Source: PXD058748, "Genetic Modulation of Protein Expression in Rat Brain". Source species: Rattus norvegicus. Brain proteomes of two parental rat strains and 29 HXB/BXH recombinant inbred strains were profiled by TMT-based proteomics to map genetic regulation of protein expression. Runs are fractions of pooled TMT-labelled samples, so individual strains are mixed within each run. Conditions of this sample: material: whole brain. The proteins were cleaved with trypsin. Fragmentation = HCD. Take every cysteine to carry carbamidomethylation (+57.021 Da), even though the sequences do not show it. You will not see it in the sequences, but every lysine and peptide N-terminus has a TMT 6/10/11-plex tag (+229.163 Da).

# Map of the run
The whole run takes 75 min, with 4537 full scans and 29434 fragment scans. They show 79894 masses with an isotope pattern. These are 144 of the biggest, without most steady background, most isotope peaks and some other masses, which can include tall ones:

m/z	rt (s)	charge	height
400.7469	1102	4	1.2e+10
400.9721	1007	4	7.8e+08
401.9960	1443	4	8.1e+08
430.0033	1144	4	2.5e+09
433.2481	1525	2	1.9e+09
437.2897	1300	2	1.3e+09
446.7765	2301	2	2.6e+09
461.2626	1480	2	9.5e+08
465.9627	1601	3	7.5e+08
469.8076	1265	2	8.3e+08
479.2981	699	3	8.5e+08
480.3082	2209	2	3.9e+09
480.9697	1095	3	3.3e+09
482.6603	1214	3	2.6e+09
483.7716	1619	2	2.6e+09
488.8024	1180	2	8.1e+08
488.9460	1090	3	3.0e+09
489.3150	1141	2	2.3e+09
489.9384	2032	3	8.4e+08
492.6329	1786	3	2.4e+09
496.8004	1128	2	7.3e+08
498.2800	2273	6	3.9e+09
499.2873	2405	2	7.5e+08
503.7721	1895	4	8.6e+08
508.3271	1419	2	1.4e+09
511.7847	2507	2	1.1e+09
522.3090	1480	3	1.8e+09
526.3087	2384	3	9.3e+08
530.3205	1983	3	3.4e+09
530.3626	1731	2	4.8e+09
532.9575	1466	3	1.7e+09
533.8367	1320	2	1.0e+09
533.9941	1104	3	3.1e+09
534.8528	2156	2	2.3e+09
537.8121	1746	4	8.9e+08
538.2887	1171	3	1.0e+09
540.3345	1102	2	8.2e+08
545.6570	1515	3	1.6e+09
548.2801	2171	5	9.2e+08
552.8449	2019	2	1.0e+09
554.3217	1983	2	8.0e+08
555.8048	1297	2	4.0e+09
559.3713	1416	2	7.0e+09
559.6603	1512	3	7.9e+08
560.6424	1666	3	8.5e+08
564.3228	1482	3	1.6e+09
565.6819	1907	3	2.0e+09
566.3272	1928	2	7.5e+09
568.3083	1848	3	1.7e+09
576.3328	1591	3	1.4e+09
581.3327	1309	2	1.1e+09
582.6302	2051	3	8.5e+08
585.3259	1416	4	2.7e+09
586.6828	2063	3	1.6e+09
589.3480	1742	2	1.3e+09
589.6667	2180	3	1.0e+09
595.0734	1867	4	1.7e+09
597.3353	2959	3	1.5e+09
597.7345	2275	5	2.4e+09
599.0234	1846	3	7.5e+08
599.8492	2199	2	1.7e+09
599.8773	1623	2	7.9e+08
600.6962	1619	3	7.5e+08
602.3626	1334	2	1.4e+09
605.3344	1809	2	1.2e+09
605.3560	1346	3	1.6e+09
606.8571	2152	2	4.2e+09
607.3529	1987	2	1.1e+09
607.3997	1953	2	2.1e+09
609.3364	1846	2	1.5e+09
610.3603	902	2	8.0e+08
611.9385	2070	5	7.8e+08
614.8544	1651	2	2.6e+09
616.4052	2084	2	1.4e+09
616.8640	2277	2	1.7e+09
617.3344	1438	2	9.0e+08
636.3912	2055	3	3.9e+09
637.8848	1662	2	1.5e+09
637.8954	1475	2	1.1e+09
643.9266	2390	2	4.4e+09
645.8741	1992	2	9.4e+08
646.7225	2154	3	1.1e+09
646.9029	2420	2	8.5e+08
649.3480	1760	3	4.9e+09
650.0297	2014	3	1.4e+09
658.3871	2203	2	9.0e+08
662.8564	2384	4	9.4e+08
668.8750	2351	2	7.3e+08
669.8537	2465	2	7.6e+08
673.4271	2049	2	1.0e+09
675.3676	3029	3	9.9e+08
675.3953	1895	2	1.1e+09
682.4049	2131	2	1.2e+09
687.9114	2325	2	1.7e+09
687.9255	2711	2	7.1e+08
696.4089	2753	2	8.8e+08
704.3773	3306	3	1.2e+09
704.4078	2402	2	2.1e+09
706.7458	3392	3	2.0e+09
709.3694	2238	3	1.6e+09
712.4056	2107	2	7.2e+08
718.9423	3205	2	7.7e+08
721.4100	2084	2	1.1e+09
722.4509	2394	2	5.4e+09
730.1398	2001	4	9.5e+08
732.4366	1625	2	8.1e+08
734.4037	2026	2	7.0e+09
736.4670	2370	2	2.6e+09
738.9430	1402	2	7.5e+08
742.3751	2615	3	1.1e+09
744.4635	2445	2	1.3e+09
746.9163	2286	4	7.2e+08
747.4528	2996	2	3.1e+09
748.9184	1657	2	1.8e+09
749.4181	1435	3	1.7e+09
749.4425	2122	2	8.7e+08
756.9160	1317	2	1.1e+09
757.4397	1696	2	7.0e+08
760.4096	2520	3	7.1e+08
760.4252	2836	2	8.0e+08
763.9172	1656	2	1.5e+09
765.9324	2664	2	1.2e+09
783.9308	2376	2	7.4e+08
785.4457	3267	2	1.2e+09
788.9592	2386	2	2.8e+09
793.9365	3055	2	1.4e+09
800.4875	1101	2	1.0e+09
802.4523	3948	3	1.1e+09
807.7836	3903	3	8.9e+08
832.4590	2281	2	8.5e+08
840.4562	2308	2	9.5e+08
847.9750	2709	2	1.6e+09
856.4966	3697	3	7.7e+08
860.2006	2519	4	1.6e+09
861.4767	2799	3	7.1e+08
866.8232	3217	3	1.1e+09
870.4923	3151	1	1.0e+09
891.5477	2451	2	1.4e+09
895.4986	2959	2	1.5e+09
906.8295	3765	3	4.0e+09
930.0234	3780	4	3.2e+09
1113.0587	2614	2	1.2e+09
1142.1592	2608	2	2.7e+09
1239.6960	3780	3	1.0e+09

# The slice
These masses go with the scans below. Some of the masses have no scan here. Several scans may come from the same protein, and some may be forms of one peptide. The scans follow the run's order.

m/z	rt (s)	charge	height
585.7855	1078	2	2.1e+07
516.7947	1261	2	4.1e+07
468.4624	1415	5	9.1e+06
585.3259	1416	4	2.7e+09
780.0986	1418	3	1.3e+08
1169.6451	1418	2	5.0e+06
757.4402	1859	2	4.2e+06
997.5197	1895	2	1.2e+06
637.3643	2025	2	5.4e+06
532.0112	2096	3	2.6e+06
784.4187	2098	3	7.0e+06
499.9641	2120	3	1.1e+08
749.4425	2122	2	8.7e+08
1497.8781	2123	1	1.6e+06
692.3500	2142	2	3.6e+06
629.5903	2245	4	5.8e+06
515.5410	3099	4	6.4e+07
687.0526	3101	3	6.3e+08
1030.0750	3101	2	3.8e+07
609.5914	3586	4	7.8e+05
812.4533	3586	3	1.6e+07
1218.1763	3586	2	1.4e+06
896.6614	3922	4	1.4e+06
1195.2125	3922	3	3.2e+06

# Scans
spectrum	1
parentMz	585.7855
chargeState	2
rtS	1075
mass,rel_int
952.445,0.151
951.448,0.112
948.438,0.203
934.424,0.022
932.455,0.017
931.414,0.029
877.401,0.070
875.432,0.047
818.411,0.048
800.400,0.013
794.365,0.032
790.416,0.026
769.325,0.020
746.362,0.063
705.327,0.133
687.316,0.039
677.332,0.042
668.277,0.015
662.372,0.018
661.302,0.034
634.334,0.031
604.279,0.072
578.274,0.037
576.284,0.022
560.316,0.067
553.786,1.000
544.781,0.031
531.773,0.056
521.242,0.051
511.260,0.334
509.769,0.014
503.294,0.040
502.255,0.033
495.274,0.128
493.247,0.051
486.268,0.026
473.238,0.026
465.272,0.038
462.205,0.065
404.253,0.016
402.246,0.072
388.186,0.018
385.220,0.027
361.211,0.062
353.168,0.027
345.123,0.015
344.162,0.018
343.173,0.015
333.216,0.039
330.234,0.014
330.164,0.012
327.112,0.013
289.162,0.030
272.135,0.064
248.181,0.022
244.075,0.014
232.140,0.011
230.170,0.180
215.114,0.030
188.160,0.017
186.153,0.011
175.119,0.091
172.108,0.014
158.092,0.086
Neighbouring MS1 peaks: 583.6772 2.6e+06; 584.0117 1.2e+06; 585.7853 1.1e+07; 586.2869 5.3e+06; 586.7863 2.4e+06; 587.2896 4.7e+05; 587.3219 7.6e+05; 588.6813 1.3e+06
Peptide candidates:
1. MCM[Oxidation]TLGGR: 75%
2. M[Oxidation]CMTLGGR: 20%
Matched peaks, assuming the first:
* 158.092 = y1-17
* 175.119 = y1
* 215.114 = y2-17
* 230.170 = tag ion
* 232.140 = y2
* 272.135 = y3-17
* 289.162 = y3
* 333.216 = a1
* 361.211 = b1
* 385.220 = y4-17
* 402.246 = y4
* 486.268 = y5-17
* 493.247 = a2
* 503.294 = y5
* 521.242 = b2
* 553.786 = precursor-64(2+)
* 604.279 = b3-64
* 668.277 = b3
* 705.327 = b4-64
* 746.362 = y7-64
* 769.325 = b4
* 818.411 = b5-64
* 875.432 = b6-64
* 932.455 = b7-64

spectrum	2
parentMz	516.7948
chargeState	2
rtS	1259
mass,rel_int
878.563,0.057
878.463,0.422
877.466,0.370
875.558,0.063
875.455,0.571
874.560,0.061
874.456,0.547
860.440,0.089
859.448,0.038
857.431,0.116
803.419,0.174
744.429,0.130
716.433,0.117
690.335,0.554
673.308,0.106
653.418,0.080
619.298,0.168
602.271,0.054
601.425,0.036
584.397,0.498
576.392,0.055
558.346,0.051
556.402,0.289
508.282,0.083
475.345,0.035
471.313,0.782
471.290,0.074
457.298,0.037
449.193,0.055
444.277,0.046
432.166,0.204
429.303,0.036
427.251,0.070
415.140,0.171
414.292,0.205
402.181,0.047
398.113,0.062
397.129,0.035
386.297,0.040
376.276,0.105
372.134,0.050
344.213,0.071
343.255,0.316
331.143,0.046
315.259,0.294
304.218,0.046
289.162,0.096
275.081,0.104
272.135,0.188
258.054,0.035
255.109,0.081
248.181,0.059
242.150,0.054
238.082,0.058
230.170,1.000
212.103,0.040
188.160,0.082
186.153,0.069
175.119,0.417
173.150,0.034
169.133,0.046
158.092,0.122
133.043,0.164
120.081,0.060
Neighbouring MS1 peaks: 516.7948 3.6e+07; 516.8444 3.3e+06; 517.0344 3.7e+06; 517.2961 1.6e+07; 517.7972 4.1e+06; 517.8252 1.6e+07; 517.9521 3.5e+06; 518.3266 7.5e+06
Peptide candidates:
1. IAGLCNR: 99%
Matched peaks:
* 133.043 = immonium C(cam)
* 158.092 = y1-17
* 175.119 = y1
* 230.170 = tag ion
* 242.150 = int. AGL
* 272.135 = y2-17
* 275.081 = int. CN
* 289.162 = y2
* 315.259 = a1
* 331.143 = int. GLC
* 343.255 = b1
* 386.297 = a2
* 402.181 = int. AGLC
* 414.292 = b2
* 432.166 = y3-17
* 449.193 = y3
* 471.313 = b3
* 508.282 = precursor-17(2+)
* 556.402 = a4
* 584.397 = b4
* 602.271 = y5-17
* 619.298 = y5
* 673.308 = y6-17
* 690.335 = y6
* 716.433 = a5
* 744.429 = b5

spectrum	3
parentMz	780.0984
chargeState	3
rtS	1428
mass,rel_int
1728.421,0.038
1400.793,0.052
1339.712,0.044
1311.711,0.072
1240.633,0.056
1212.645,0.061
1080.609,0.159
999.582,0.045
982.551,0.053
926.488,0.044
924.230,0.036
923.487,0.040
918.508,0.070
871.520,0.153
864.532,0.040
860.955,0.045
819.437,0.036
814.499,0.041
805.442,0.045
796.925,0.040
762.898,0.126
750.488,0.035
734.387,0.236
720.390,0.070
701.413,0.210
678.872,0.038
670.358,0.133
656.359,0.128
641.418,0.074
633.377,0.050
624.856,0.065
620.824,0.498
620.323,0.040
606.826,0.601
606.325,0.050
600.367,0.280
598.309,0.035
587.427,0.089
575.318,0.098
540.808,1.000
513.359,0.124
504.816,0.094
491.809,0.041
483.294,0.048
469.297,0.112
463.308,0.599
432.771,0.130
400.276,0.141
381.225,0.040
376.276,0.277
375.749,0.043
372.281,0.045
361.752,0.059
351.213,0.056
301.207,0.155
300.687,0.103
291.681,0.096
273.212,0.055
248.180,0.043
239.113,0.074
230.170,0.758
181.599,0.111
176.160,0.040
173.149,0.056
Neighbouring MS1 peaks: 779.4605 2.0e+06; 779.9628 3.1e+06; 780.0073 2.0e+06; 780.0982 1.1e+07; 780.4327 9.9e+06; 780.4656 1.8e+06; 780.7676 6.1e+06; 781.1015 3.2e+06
Peptide candidates:
1. KYNTDCVQGLTHSK: 99%
Matched peaks:
* 230.170 = tag ion
* 239.113 = int. TH
* 291.681 = y3-18(2+)
* 300.687 = y3(2+)
* 351.213 = y4(2+)
* 375.749 = b2(2+)
* 376.276 = y1
* 432.771 = b3(2+)
* 463.308 = y2
* 483.294 = b4(2+)
* 540.808 = b5(2+)
* 587.427 = b1
* 600.367 = y3
* 620.824 = b6(2+)
* 670.358 = b7(2+)
* 701.413 = y4
* 734.387 = b8(2+)
* 750.488 = b2
* 762.898 = b9(2+)
* 814.499 = y5
* 819.437 = b10(2+)
* 860.955 = b11-18(2+)
* 864.532 = b3
* 871.520 = y6
* 982.551 = y7-17
* 999.582 = y7
* 1080.609 = b5
* 1212.645 = a6
* 1240.633 = b6
* 1311.711 = a7
* 1339.712 = b7

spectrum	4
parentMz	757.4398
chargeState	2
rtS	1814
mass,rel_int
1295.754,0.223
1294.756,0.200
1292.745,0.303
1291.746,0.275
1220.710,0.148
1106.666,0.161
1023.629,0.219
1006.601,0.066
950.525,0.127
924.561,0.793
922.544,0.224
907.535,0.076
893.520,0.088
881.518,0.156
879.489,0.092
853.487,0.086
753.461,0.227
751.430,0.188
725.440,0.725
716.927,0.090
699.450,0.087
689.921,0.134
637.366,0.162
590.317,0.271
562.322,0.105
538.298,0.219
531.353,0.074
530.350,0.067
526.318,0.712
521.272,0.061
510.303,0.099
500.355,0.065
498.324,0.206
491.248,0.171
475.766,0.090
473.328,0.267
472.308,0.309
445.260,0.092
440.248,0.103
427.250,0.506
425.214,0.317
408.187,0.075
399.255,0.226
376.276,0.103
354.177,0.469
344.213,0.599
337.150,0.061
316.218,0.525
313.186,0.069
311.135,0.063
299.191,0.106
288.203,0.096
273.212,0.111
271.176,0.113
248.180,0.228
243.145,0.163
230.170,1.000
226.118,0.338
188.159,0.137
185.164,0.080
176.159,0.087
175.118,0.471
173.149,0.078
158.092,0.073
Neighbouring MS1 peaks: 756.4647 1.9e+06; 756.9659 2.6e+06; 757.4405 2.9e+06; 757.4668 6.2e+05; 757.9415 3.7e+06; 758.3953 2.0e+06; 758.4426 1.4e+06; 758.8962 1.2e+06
Peptide candidates:
1. NM[Oxidation]VPQQALVIR: 99%
Matched peaks:
* 158.092 = y1-17
* 175.118 = y1
* 230.170 = tag ion
* 271.176 = y2-17
* 288.203 = y2
* 313.186 = int. QAL
* 316.218 = a1
* 344.213 = b1
* 354.177 = int. PQQ
* 425.214 = int. PQQA
* 427.250 = b2-64
* 491.248 = b2
* 500.355 = y4
* 526.318 = b3-64
* 538.298 = int. PQQAL
* 562.322 = a3
* 590.317 = b3
* 637.366 = int. PQQALV
* 699.450 = y6
* 725.440 = precursor-64(2+)
* 751.430 = b5-64
* 879.489 = b6-64
* 907.535 = y8-17
* 924.561 = y8
* 950.525 = b7-64
* 1006.601 = y9-17
* 1023.629 = y9
* 1106.666 = y10-64

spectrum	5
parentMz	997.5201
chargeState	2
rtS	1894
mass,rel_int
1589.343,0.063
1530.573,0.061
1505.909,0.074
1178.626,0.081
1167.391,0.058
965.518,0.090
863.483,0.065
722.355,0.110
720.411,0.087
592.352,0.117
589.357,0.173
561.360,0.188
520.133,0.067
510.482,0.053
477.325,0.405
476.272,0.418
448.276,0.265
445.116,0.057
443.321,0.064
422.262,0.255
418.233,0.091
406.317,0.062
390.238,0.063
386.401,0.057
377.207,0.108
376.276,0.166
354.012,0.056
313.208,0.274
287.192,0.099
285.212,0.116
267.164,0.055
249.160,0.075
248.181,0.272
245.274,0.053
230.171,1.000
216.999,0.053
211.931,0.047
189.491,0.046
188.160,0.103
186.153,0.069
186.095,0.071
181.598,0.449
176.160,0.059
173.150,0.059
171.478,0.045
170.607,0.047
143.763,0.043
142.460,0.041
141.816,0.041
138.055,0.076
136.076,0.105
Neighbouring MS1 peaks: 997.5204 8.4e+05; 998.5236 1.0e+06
Peptide candidates:
1. M[Oxidation]YIYSGNSLQDTK: 99%
Matched peaks:
* 136.076 = immonium Y
* 230.171 = tag ion
* 376.276 = y1
* 377.207 = b1
* 476.272 = b2-64
* 477.325 = y2
* 589.357 = b3-64
* 592.352 = y3
* 720.411 = y4
* 965.518 = precursor-64(2+)
* 1178.626 = y9

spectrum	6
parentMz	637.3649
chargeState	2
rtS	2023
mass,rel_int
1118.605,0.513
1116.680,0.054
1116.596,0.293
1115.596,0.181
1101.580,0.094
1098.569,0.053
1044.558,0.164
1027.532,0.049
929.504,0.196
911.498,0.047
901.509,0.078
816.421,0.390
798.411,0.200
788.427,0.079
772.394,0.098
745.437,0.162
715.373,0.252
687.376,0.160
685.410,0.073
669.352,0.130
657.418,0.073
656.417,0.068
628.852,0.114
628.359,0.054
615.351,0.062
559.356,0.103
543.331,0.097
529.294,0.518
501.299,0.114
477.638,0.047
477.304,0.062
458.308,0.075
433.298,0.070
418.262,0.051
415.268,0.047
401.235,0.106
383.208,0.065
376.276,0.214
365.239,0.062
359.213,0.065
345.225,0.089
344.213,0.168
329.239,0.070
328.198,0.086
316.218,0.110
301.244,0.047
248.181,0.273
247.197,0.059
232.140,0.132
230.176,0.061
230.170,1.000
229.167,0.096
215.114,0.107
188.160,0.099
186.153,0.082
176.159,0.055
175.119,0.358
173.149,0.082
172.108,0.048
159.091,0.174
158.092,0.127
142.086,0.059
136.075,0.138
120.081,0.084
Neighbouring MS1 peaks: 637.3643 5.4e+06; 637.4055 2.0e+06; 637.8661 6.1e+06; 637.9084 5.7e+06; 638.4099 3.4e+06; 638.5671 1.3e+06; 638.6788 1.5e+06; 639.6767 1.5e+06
Peptide candidates:
1. NGQWTLIGR: 99%
Matched peaks:
* 158.092 = y1-17
* 159.091 = immonium W
* 175.119 = y1
* 215.114 = y2-17
* 230.170 = tag ion
* 232.140 = y2
* 316.218 = a1
* 328.198 = y3-17
* 344.213 = b1
* 345.225 = y3
* 401.235 = b2
* 458.308 = y4
* 501.299 = a3
* 529.294 = b3
* 559.356 = y5
* 628.359 = precursor-18(2+)
* 628.852 = precursor-17(2+)
* 687.376 = a4
* 715.373 = b4
* 745.437 = y6
* 788.427 = a5
* 798.411 = b5-18
* 816.421 = b5
* 901.509 = a6
* 911.498 = b6-18
* 929.504 = b6

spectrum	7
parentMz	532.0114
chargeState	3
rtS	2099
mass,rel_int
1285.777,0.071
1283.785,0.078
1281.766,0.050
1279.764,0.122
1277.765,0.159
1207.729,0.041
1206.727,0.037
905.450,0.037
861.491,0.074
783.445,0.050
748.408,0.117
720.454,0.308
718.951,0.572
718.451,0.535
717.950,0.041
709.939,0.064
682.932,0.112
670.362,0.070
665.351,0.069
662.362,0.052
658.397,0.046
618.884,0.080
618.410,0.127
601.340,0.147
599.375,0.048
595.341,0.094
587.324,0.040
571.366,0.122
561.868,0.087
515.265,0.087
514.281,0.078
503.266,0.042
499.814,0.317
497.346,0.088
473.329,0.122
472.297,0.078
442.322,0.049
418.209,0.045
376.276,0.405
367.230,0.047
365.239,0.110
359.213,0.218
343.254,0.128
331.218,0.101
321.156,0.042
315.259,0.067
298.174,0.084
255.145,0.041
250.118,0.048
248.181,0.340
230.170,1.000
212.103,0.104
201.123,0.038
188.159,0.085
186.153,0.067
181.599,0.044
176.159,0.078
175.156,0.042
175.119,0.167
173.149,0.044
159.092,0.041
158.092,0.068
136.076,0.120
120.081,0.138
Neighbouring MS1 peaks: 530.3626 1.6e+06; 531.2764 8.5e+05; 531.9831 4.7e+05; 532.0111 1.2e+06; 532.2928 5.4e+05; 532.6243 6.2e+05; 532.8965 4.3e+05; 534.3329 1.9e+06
Peptide candidates:
1. EIEFLKK: 85%
2. ELEFLKK: 10%
Matched peaks, assuming the first:
* 120.081 = immonium F
* 230.170 = tag ion
* 331.218 = a1
* 359.213 = b1
* 376.276 = y1
* 472.297 = b2
* 497.346 = y4(2+)
* 561.868 = y5(2+)
* 601.340 = b3
* 618.410 = y6(2+)
* 748.408 = b4
* 861.491 = b5

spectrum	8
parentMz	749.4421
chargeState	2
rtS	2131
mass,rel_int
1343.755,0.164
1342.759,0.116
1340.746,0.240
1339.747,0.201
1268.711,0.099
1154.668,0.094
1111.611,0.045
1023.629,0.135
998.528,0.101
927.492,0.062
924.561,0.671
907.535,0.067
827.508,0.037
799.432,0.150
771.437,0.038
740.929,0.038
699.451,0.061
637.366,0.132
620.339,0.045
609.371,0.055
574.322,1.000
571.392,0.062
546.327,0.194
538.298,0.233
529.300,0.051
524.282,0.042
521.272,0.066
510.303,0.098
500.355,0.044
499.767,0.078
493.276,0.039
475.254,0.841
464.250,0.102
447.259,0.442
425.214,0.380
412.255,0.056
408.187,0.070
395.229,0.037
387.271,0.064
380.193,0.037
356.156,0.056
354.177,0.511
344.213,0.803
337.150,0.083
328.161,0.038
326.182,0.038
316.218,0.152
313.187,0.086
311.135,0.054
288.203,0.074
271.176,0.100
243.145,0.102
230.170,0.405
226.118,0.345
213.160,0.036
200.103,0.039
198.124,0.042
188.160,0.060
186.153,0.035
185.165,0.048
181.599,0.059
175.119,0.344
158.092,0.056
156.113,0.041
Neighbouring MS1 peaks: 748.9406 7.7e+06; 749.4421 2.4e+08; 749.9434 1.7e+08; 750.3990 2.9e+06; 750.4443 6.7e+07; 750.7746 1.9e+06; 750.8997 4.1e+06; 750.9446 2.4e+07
Compared with scan 4, the neutral mass is about 16.00 Da lighter. The peaks in common include that scan's b1, y1, y2, y4, y6, y8 and y9. Moved by the same mass: that scan's b2 to 475.254, b3 to 574.322.
Peptide candidates:
1. NMVPQQALVIR: 99%
Matched peaks:
* 158.092 = y1-17
* 175.119 = y1
* 185.165 = int. LV-28
* 198.124 = int. PQ-28
* 200.103 = int. QA
* 213.160 = int. LV
* 226.118 = int. PQ
* 230.170 = tag ion
* 271.176 = y2-17
* 288.203 = y2
* 313.187 = int. QAL
* 316.218 = a1
* 328.161 = int. QQA
* 344.213 = b1
* 354.177 = int. PQQ
* 387.271 = y3
* 412.255 = int. QALV
* 425.214 = int. PQQA
* 447.259 = a2
* 475.254 = b2
* 500.355 = y4
* 538.298 = int. PQQAL
* 546.327 = a3
* 571.392 = y5
* 574.322 = b3
* 637.366 = int. PQQALV
* 699.451 = y6
* 740.929 = precursor-17(2+)
* 771.437 = a5
* 799.432 = b5
* 827.508 = y7
* 907.535 = y8-17
* 924.561 = y8
* 927.492 = b6
* 998.528 = b7
* 1023.629 = y9
* 1111.611 = b8
* 1154.668 = y10

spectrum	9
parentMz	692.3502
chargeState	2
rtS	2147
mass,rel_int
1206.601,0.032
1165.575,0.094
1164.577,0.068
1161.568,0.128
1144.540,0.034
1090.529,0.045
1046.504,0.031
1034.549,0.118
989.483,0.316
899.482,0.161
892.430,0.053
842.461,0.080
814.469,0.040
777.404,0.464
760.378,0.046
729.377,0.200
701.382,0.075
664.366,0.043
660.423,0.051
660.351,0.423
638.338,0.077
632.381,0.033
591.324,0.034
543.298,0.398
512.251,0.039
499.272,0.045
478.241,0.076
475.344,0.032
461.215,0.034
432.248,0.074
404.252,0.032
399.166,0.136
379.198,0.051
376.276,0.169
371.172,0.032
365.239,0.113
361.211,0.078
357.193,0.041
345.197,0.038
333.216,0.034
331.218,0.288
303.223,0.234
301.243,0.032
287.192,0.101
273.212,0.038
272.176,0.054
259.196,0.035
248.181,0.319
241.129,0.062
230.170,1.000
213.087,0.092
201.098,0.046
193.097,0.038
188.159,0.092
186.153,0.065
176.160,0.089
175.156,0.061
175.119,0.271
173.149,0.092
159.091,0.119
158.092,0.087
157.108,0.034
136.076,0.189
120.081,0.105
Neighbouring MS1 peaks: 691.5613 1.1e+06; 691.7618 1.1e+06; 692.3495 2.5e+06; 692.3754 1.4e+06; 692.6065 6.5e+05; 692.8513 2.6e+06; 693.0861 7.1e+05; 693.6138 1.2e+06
Peptide candidates:
1. TPDWLGYM[Oxidation]R: 99%
Matched peaks:
* 136.076 = immonium Y
* 157.108 = y1-18
* 158.092 = y1-17
* 159.091 = immonium W
* 175.119 = y1
* 230.170 = tag ion
* 303.223 = a1
* 331.218 = b1
* 357.193 = int. WLG
* 399.166 = int. PDW
* 478.241 = y4-64
* 512.251 = int. PDWL
* 543.298 = b3
* 591.324 = y5-64
* 660.351 = precursor-64(2+)
* 701.382 = a4
* 729.377 = b4
* 777.404 = y6-64
* 814.469 = a5
* 842.461 = b5
* 892.430 = y7-64
* 899.482 = b6
* 989.483 = y8-64

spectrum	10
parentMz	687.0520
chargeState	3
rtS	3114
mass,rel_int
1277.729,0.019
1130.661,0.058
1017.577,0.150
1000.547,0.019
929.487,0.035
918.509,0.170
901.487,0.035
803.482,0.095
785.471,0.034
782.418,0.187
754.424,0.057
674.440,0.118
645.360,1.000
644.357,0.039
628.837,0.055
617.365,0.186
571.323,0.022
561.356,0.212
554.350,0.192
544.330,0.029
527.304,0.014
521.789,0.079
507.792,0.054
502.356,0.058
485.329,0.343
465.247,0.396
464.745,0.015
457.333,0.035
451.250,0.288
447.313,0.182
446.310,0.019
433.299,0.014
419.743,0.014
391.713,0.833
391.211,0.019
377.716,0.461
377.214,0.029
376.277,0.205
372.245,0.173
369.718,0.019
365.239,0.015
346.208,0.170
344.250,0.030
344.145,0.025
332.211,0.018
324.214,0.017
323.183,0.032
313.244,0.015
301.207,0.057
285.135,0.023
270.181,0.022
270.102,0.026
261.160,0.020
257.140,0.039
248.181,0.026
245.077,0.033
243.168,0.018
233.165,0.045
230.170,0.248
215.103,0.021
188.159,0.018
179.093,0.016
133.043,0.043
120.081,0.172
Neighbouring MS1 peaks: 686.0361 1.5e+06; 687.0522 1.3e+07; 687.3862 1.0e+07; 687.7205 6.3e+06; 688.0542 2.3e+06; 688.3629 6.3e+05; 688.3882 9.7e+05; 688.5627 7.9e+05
Peptide candidates:
1. AALCHFIVDELNAK: 99%
Matched peaks:
* 120.081 = immonium F
* 133.043 = immonium C(cam)
* 215.103 = int. VD
* 230.170 = tag ion
* 233.165 = int. FI-28
* 245.077 = int. DE
* 257.140 = int. HF-28
* 261.160 = int. FI
* 285.135 = int. HF
* 301.207 = b1
* 344.145 = int. VDE
* 344.250 = a2
* 372.245 = b2
* 376.277 = y1
* 391.713 = b5(2+)
* 447.313 = y2
* 451.250 = y6-17(2+)
* 457.333 = a3
* 465.247 = b6(2+)
* 485.329 = b3
* 521.789 = b7(2+)
* 544.330 = y3-17
* 561.356 = y3
* 571.323 = b8(2+)
* 617.365 = a4
* 628.837 = b9(2+)
* 645.360 = b4
* 674.440 = y4
* 754.424 = a5
* 782.418 = b5
* 785.471 = y5-18
* 803.482 = y5
* 901.487 = y6-17
* 918.509 = y6
* 929.487 = b6
* 1000.547 = y7-17
* 1017.577 = y7
* 1130.661 = y8
* 1277.729 = y9

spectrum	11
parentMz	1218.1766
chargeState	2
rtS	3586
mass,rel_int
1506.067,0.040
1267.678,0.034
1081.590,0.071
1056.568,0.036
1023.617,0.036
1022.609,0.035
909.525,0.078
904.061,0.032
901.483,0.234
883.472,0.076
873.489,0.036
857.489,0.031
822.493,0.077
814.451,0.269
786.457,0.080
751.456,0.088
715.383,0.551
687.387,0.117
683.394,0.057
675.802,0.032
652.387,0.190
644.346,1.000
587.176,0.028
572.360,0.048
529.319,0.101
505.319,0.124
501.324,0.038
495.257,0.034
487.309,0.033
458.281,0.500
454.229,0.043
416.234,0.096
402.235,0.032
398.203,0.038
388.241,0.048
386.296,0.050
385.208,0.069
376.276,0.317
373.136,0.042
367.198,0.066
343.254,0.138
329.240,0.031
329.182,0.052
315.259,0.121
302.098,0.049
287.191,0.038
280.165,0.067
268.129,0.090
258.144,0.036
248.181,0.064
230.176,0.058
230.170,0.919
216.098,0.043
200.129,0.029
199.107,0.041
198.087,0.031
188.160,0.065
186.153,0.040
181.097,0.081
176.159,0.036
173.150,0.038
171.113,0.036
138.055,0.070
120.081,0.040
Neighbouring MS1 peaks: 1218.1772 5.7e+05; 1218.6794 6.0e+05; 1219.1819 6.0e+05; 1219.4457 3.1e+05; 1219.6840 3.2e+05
Peptide candidates:
1. LDADAVSPTVSQLSAVFEK: 99%
Matched peaks:
* 120.081 = immonium F
* 171.113 = int. AV
* 181.097 = int. PT-18
* 198.087 = int. SQ-18
* 199.107 = int. PT
* 216.098 = int. SQ
* 230.170 = tag ion
* 258.144 = int. AVS
* 302.098 = int. DAD
* 315.259 = a1
* 329.182 = int. SQL
* 343.254 = b1
* 373.136 = int. DADA
* 376.276 = y1
* 385.208 = int. VSPT
* 458.281 = b2
* 487.309 = y2-18
* 501.324 = a3
* 505.319 = y2
* 529.319 = b3
* 644.346 = b4
* 652.387 = y3
* 687.387 = a5
* 715.383 = b5
* 751.456 = y4
* 786.457 = a6
* 814.451 = b6
* 822.493 = y5
* 873.489 = a7
* 883.472 = b7-18
* 901.483 = b7
* 909.525 = y6
* 1022.609 = y7
* 1023.617 = y7 iso1
* 1267.678 = b11-18

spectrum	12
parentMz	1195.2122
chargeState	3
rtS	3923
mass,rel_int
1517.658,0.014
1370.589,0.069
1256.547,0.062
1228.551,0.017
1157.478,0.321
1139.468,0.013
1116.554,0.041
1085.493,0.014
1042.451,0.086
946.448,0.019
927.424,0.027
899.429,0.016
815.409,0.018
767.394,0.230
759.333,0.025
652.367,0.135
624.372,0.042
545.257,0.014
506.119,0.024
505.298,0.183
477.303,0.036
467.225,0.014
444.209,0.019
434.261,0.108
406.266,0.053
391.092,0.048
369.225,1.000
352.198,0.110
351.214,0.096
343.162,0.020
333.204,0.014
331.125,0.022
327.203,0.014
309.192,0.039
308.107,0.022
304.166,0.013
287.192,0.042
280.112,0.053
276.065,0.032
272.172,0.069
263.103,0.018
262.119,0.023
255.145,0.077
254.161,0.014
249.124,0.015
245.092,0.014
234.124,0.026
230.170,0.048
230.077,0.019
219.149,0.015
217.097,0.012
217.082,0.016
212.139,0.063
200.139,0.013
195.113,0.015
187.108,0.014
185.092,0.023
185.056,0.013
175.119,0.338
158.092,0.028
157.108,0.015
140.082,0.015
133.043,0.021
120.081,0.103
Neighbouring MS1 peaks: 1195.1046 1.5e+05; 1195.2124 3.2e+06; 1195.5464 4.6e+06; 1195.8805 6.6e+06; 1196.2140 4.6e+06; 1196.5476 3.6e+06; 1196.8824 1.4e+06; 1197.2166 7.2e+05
Peptide candidates:
1. GFAFDCDDVNFTTDNLCFVGLMSMIDPPR: 99%
Matched peaks:
* 120.081 = immonium F
* 133.043 = immonium C(cam)
* 157.108 = y1-18
* 158.092 = y1-17
* 175.119 = y1
* 195.113 = int. PP
* 217.082 = int. TD
* 230.077 = int. DN
* 230.170 = tag ion
* 234.124 = int. NF-28
* 249.124 = int. FT
* 254.161 = y2-18
* 255.145 = y2-17
* 262.119 = int. NF
* 263.103 = int. FD
* 272.172 = y2
* 276.065 = int. DC
* 280.112 = int. CF-28
* 287.192 = b1
* 304.166 = int. FVG
* 308.107 = int. CF
* 331.125 = int. TDN
* 343.162 = int. DNL
* 351.214 = y3-18
* 352.198 = y3-17
* 369.225 = y3
* 391.092 = int. DCD
* 406.266 = a2
* 434.261 = b2
* 444.209 = int. TDNL
* 467.225 = y4-17
* 477.303 = a3
* 505.298 = b3
* 506.119 = int. DCDD
* 624.372 = a4
* 652.367 = b4
* 767.394 = b5
* 815.409 = y7
* 899.429 = a6
* 927.424 = b6
* 946.448 = y8
* 1042.451 = b7
* 1116.554 = y10
* 1139.468 = b8-18
* 1157.478 = b8
* 1228.551 = a9
* 1256.547 = b9
* 1370.589 = b10
* 1517.658 = b11

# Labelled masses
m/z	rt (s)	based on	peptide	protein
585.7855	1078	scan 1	MCM[Oxidation]TLGGR (site uncertain)	Afg3l2
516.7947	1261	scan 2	IAGLCNR	Atp1a3 (or a close relative)
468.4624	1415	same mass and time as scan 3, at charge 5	KYNTDCVQGLTHSK	Atp1a3
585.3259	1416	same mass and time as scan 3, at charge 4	KYNTDCVQGLTHSK	Atp1a3
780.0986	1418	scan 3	KYNTDCVQGLTHSK	Atp1a3
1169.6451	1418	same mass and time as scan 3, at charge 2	KYNTDCVQGLTHSK	Atp1a3
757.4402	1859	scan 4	NM[Oxidation]VPQQALVIR	Atp1a3 (or a close relative)
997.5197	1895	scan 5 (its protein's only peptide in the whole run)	M[Oxidation]YIYSGNSLQDTK	Phaf1 (rests on one peptide)
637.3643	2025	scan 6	NGQWTLIGR	Pam
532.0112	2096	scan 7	EIEFLKK	Ppp1r9b (or a close relative)
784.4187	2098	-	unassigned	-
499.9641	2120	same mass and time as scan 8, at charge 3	NMVPQQALVIR	Atp1a3 (or a close relative)
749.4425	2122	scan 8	NMVPQQALVIR	Atp1a3 (or a close relative)
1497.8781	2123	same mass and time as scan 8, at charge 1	NMVPQQALVIR	Atp1a3 (or a close relative)
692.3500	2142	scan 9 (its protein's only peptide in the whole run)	TPDWLGYM[Oxidation]R	Pacs2 (rests on one peptide)
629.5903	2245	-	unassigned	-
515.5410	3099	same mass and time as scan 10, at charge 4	AALCHFIVDELNAK	Napb
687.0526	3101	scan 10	AALCHFIVDELNAK	Napb
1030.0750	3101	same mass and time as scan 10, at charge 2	AALCHFIVDELNAK	Napb
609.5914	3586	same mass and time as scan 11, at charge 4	LDADAVSPTVSQLSAVFEK	Ppp1r9b
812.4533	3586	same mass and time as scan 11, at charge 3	LDADAVSPTVSQLSAVFEK	Ppp1r9b
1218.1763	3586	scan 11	LDADAVSPTVSQLSAVFEK	Ppp1r9b
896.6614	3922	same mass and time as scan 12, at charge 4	GFAFDCDDVNFTTDNLCFVGLMSMIDPPR	Atp1a3
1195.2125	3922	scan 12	GFAFDCDDVNFTTDNLCFVGLMSMIDPPR	Atp1a3

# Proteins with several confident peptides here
- Scans 2, 3, 4, 8 and 12: 4 peptides of Sodium/potassium-transporting ATPase subunit alpha-3 (Atp1a3, P06687). These scans cover residues 44-57, 153-163, 414-420 and 558-586 of its 1013 residues. 2 of the peptides could also come from a close relative.
- Scans 7 and 11: 2 peptides of Neurabin-2 (Ppp1r9b, O35274). These scans cover residues 199-217 and 769-775 of its 817 residues. 1 of the peptides could also come from a close relative.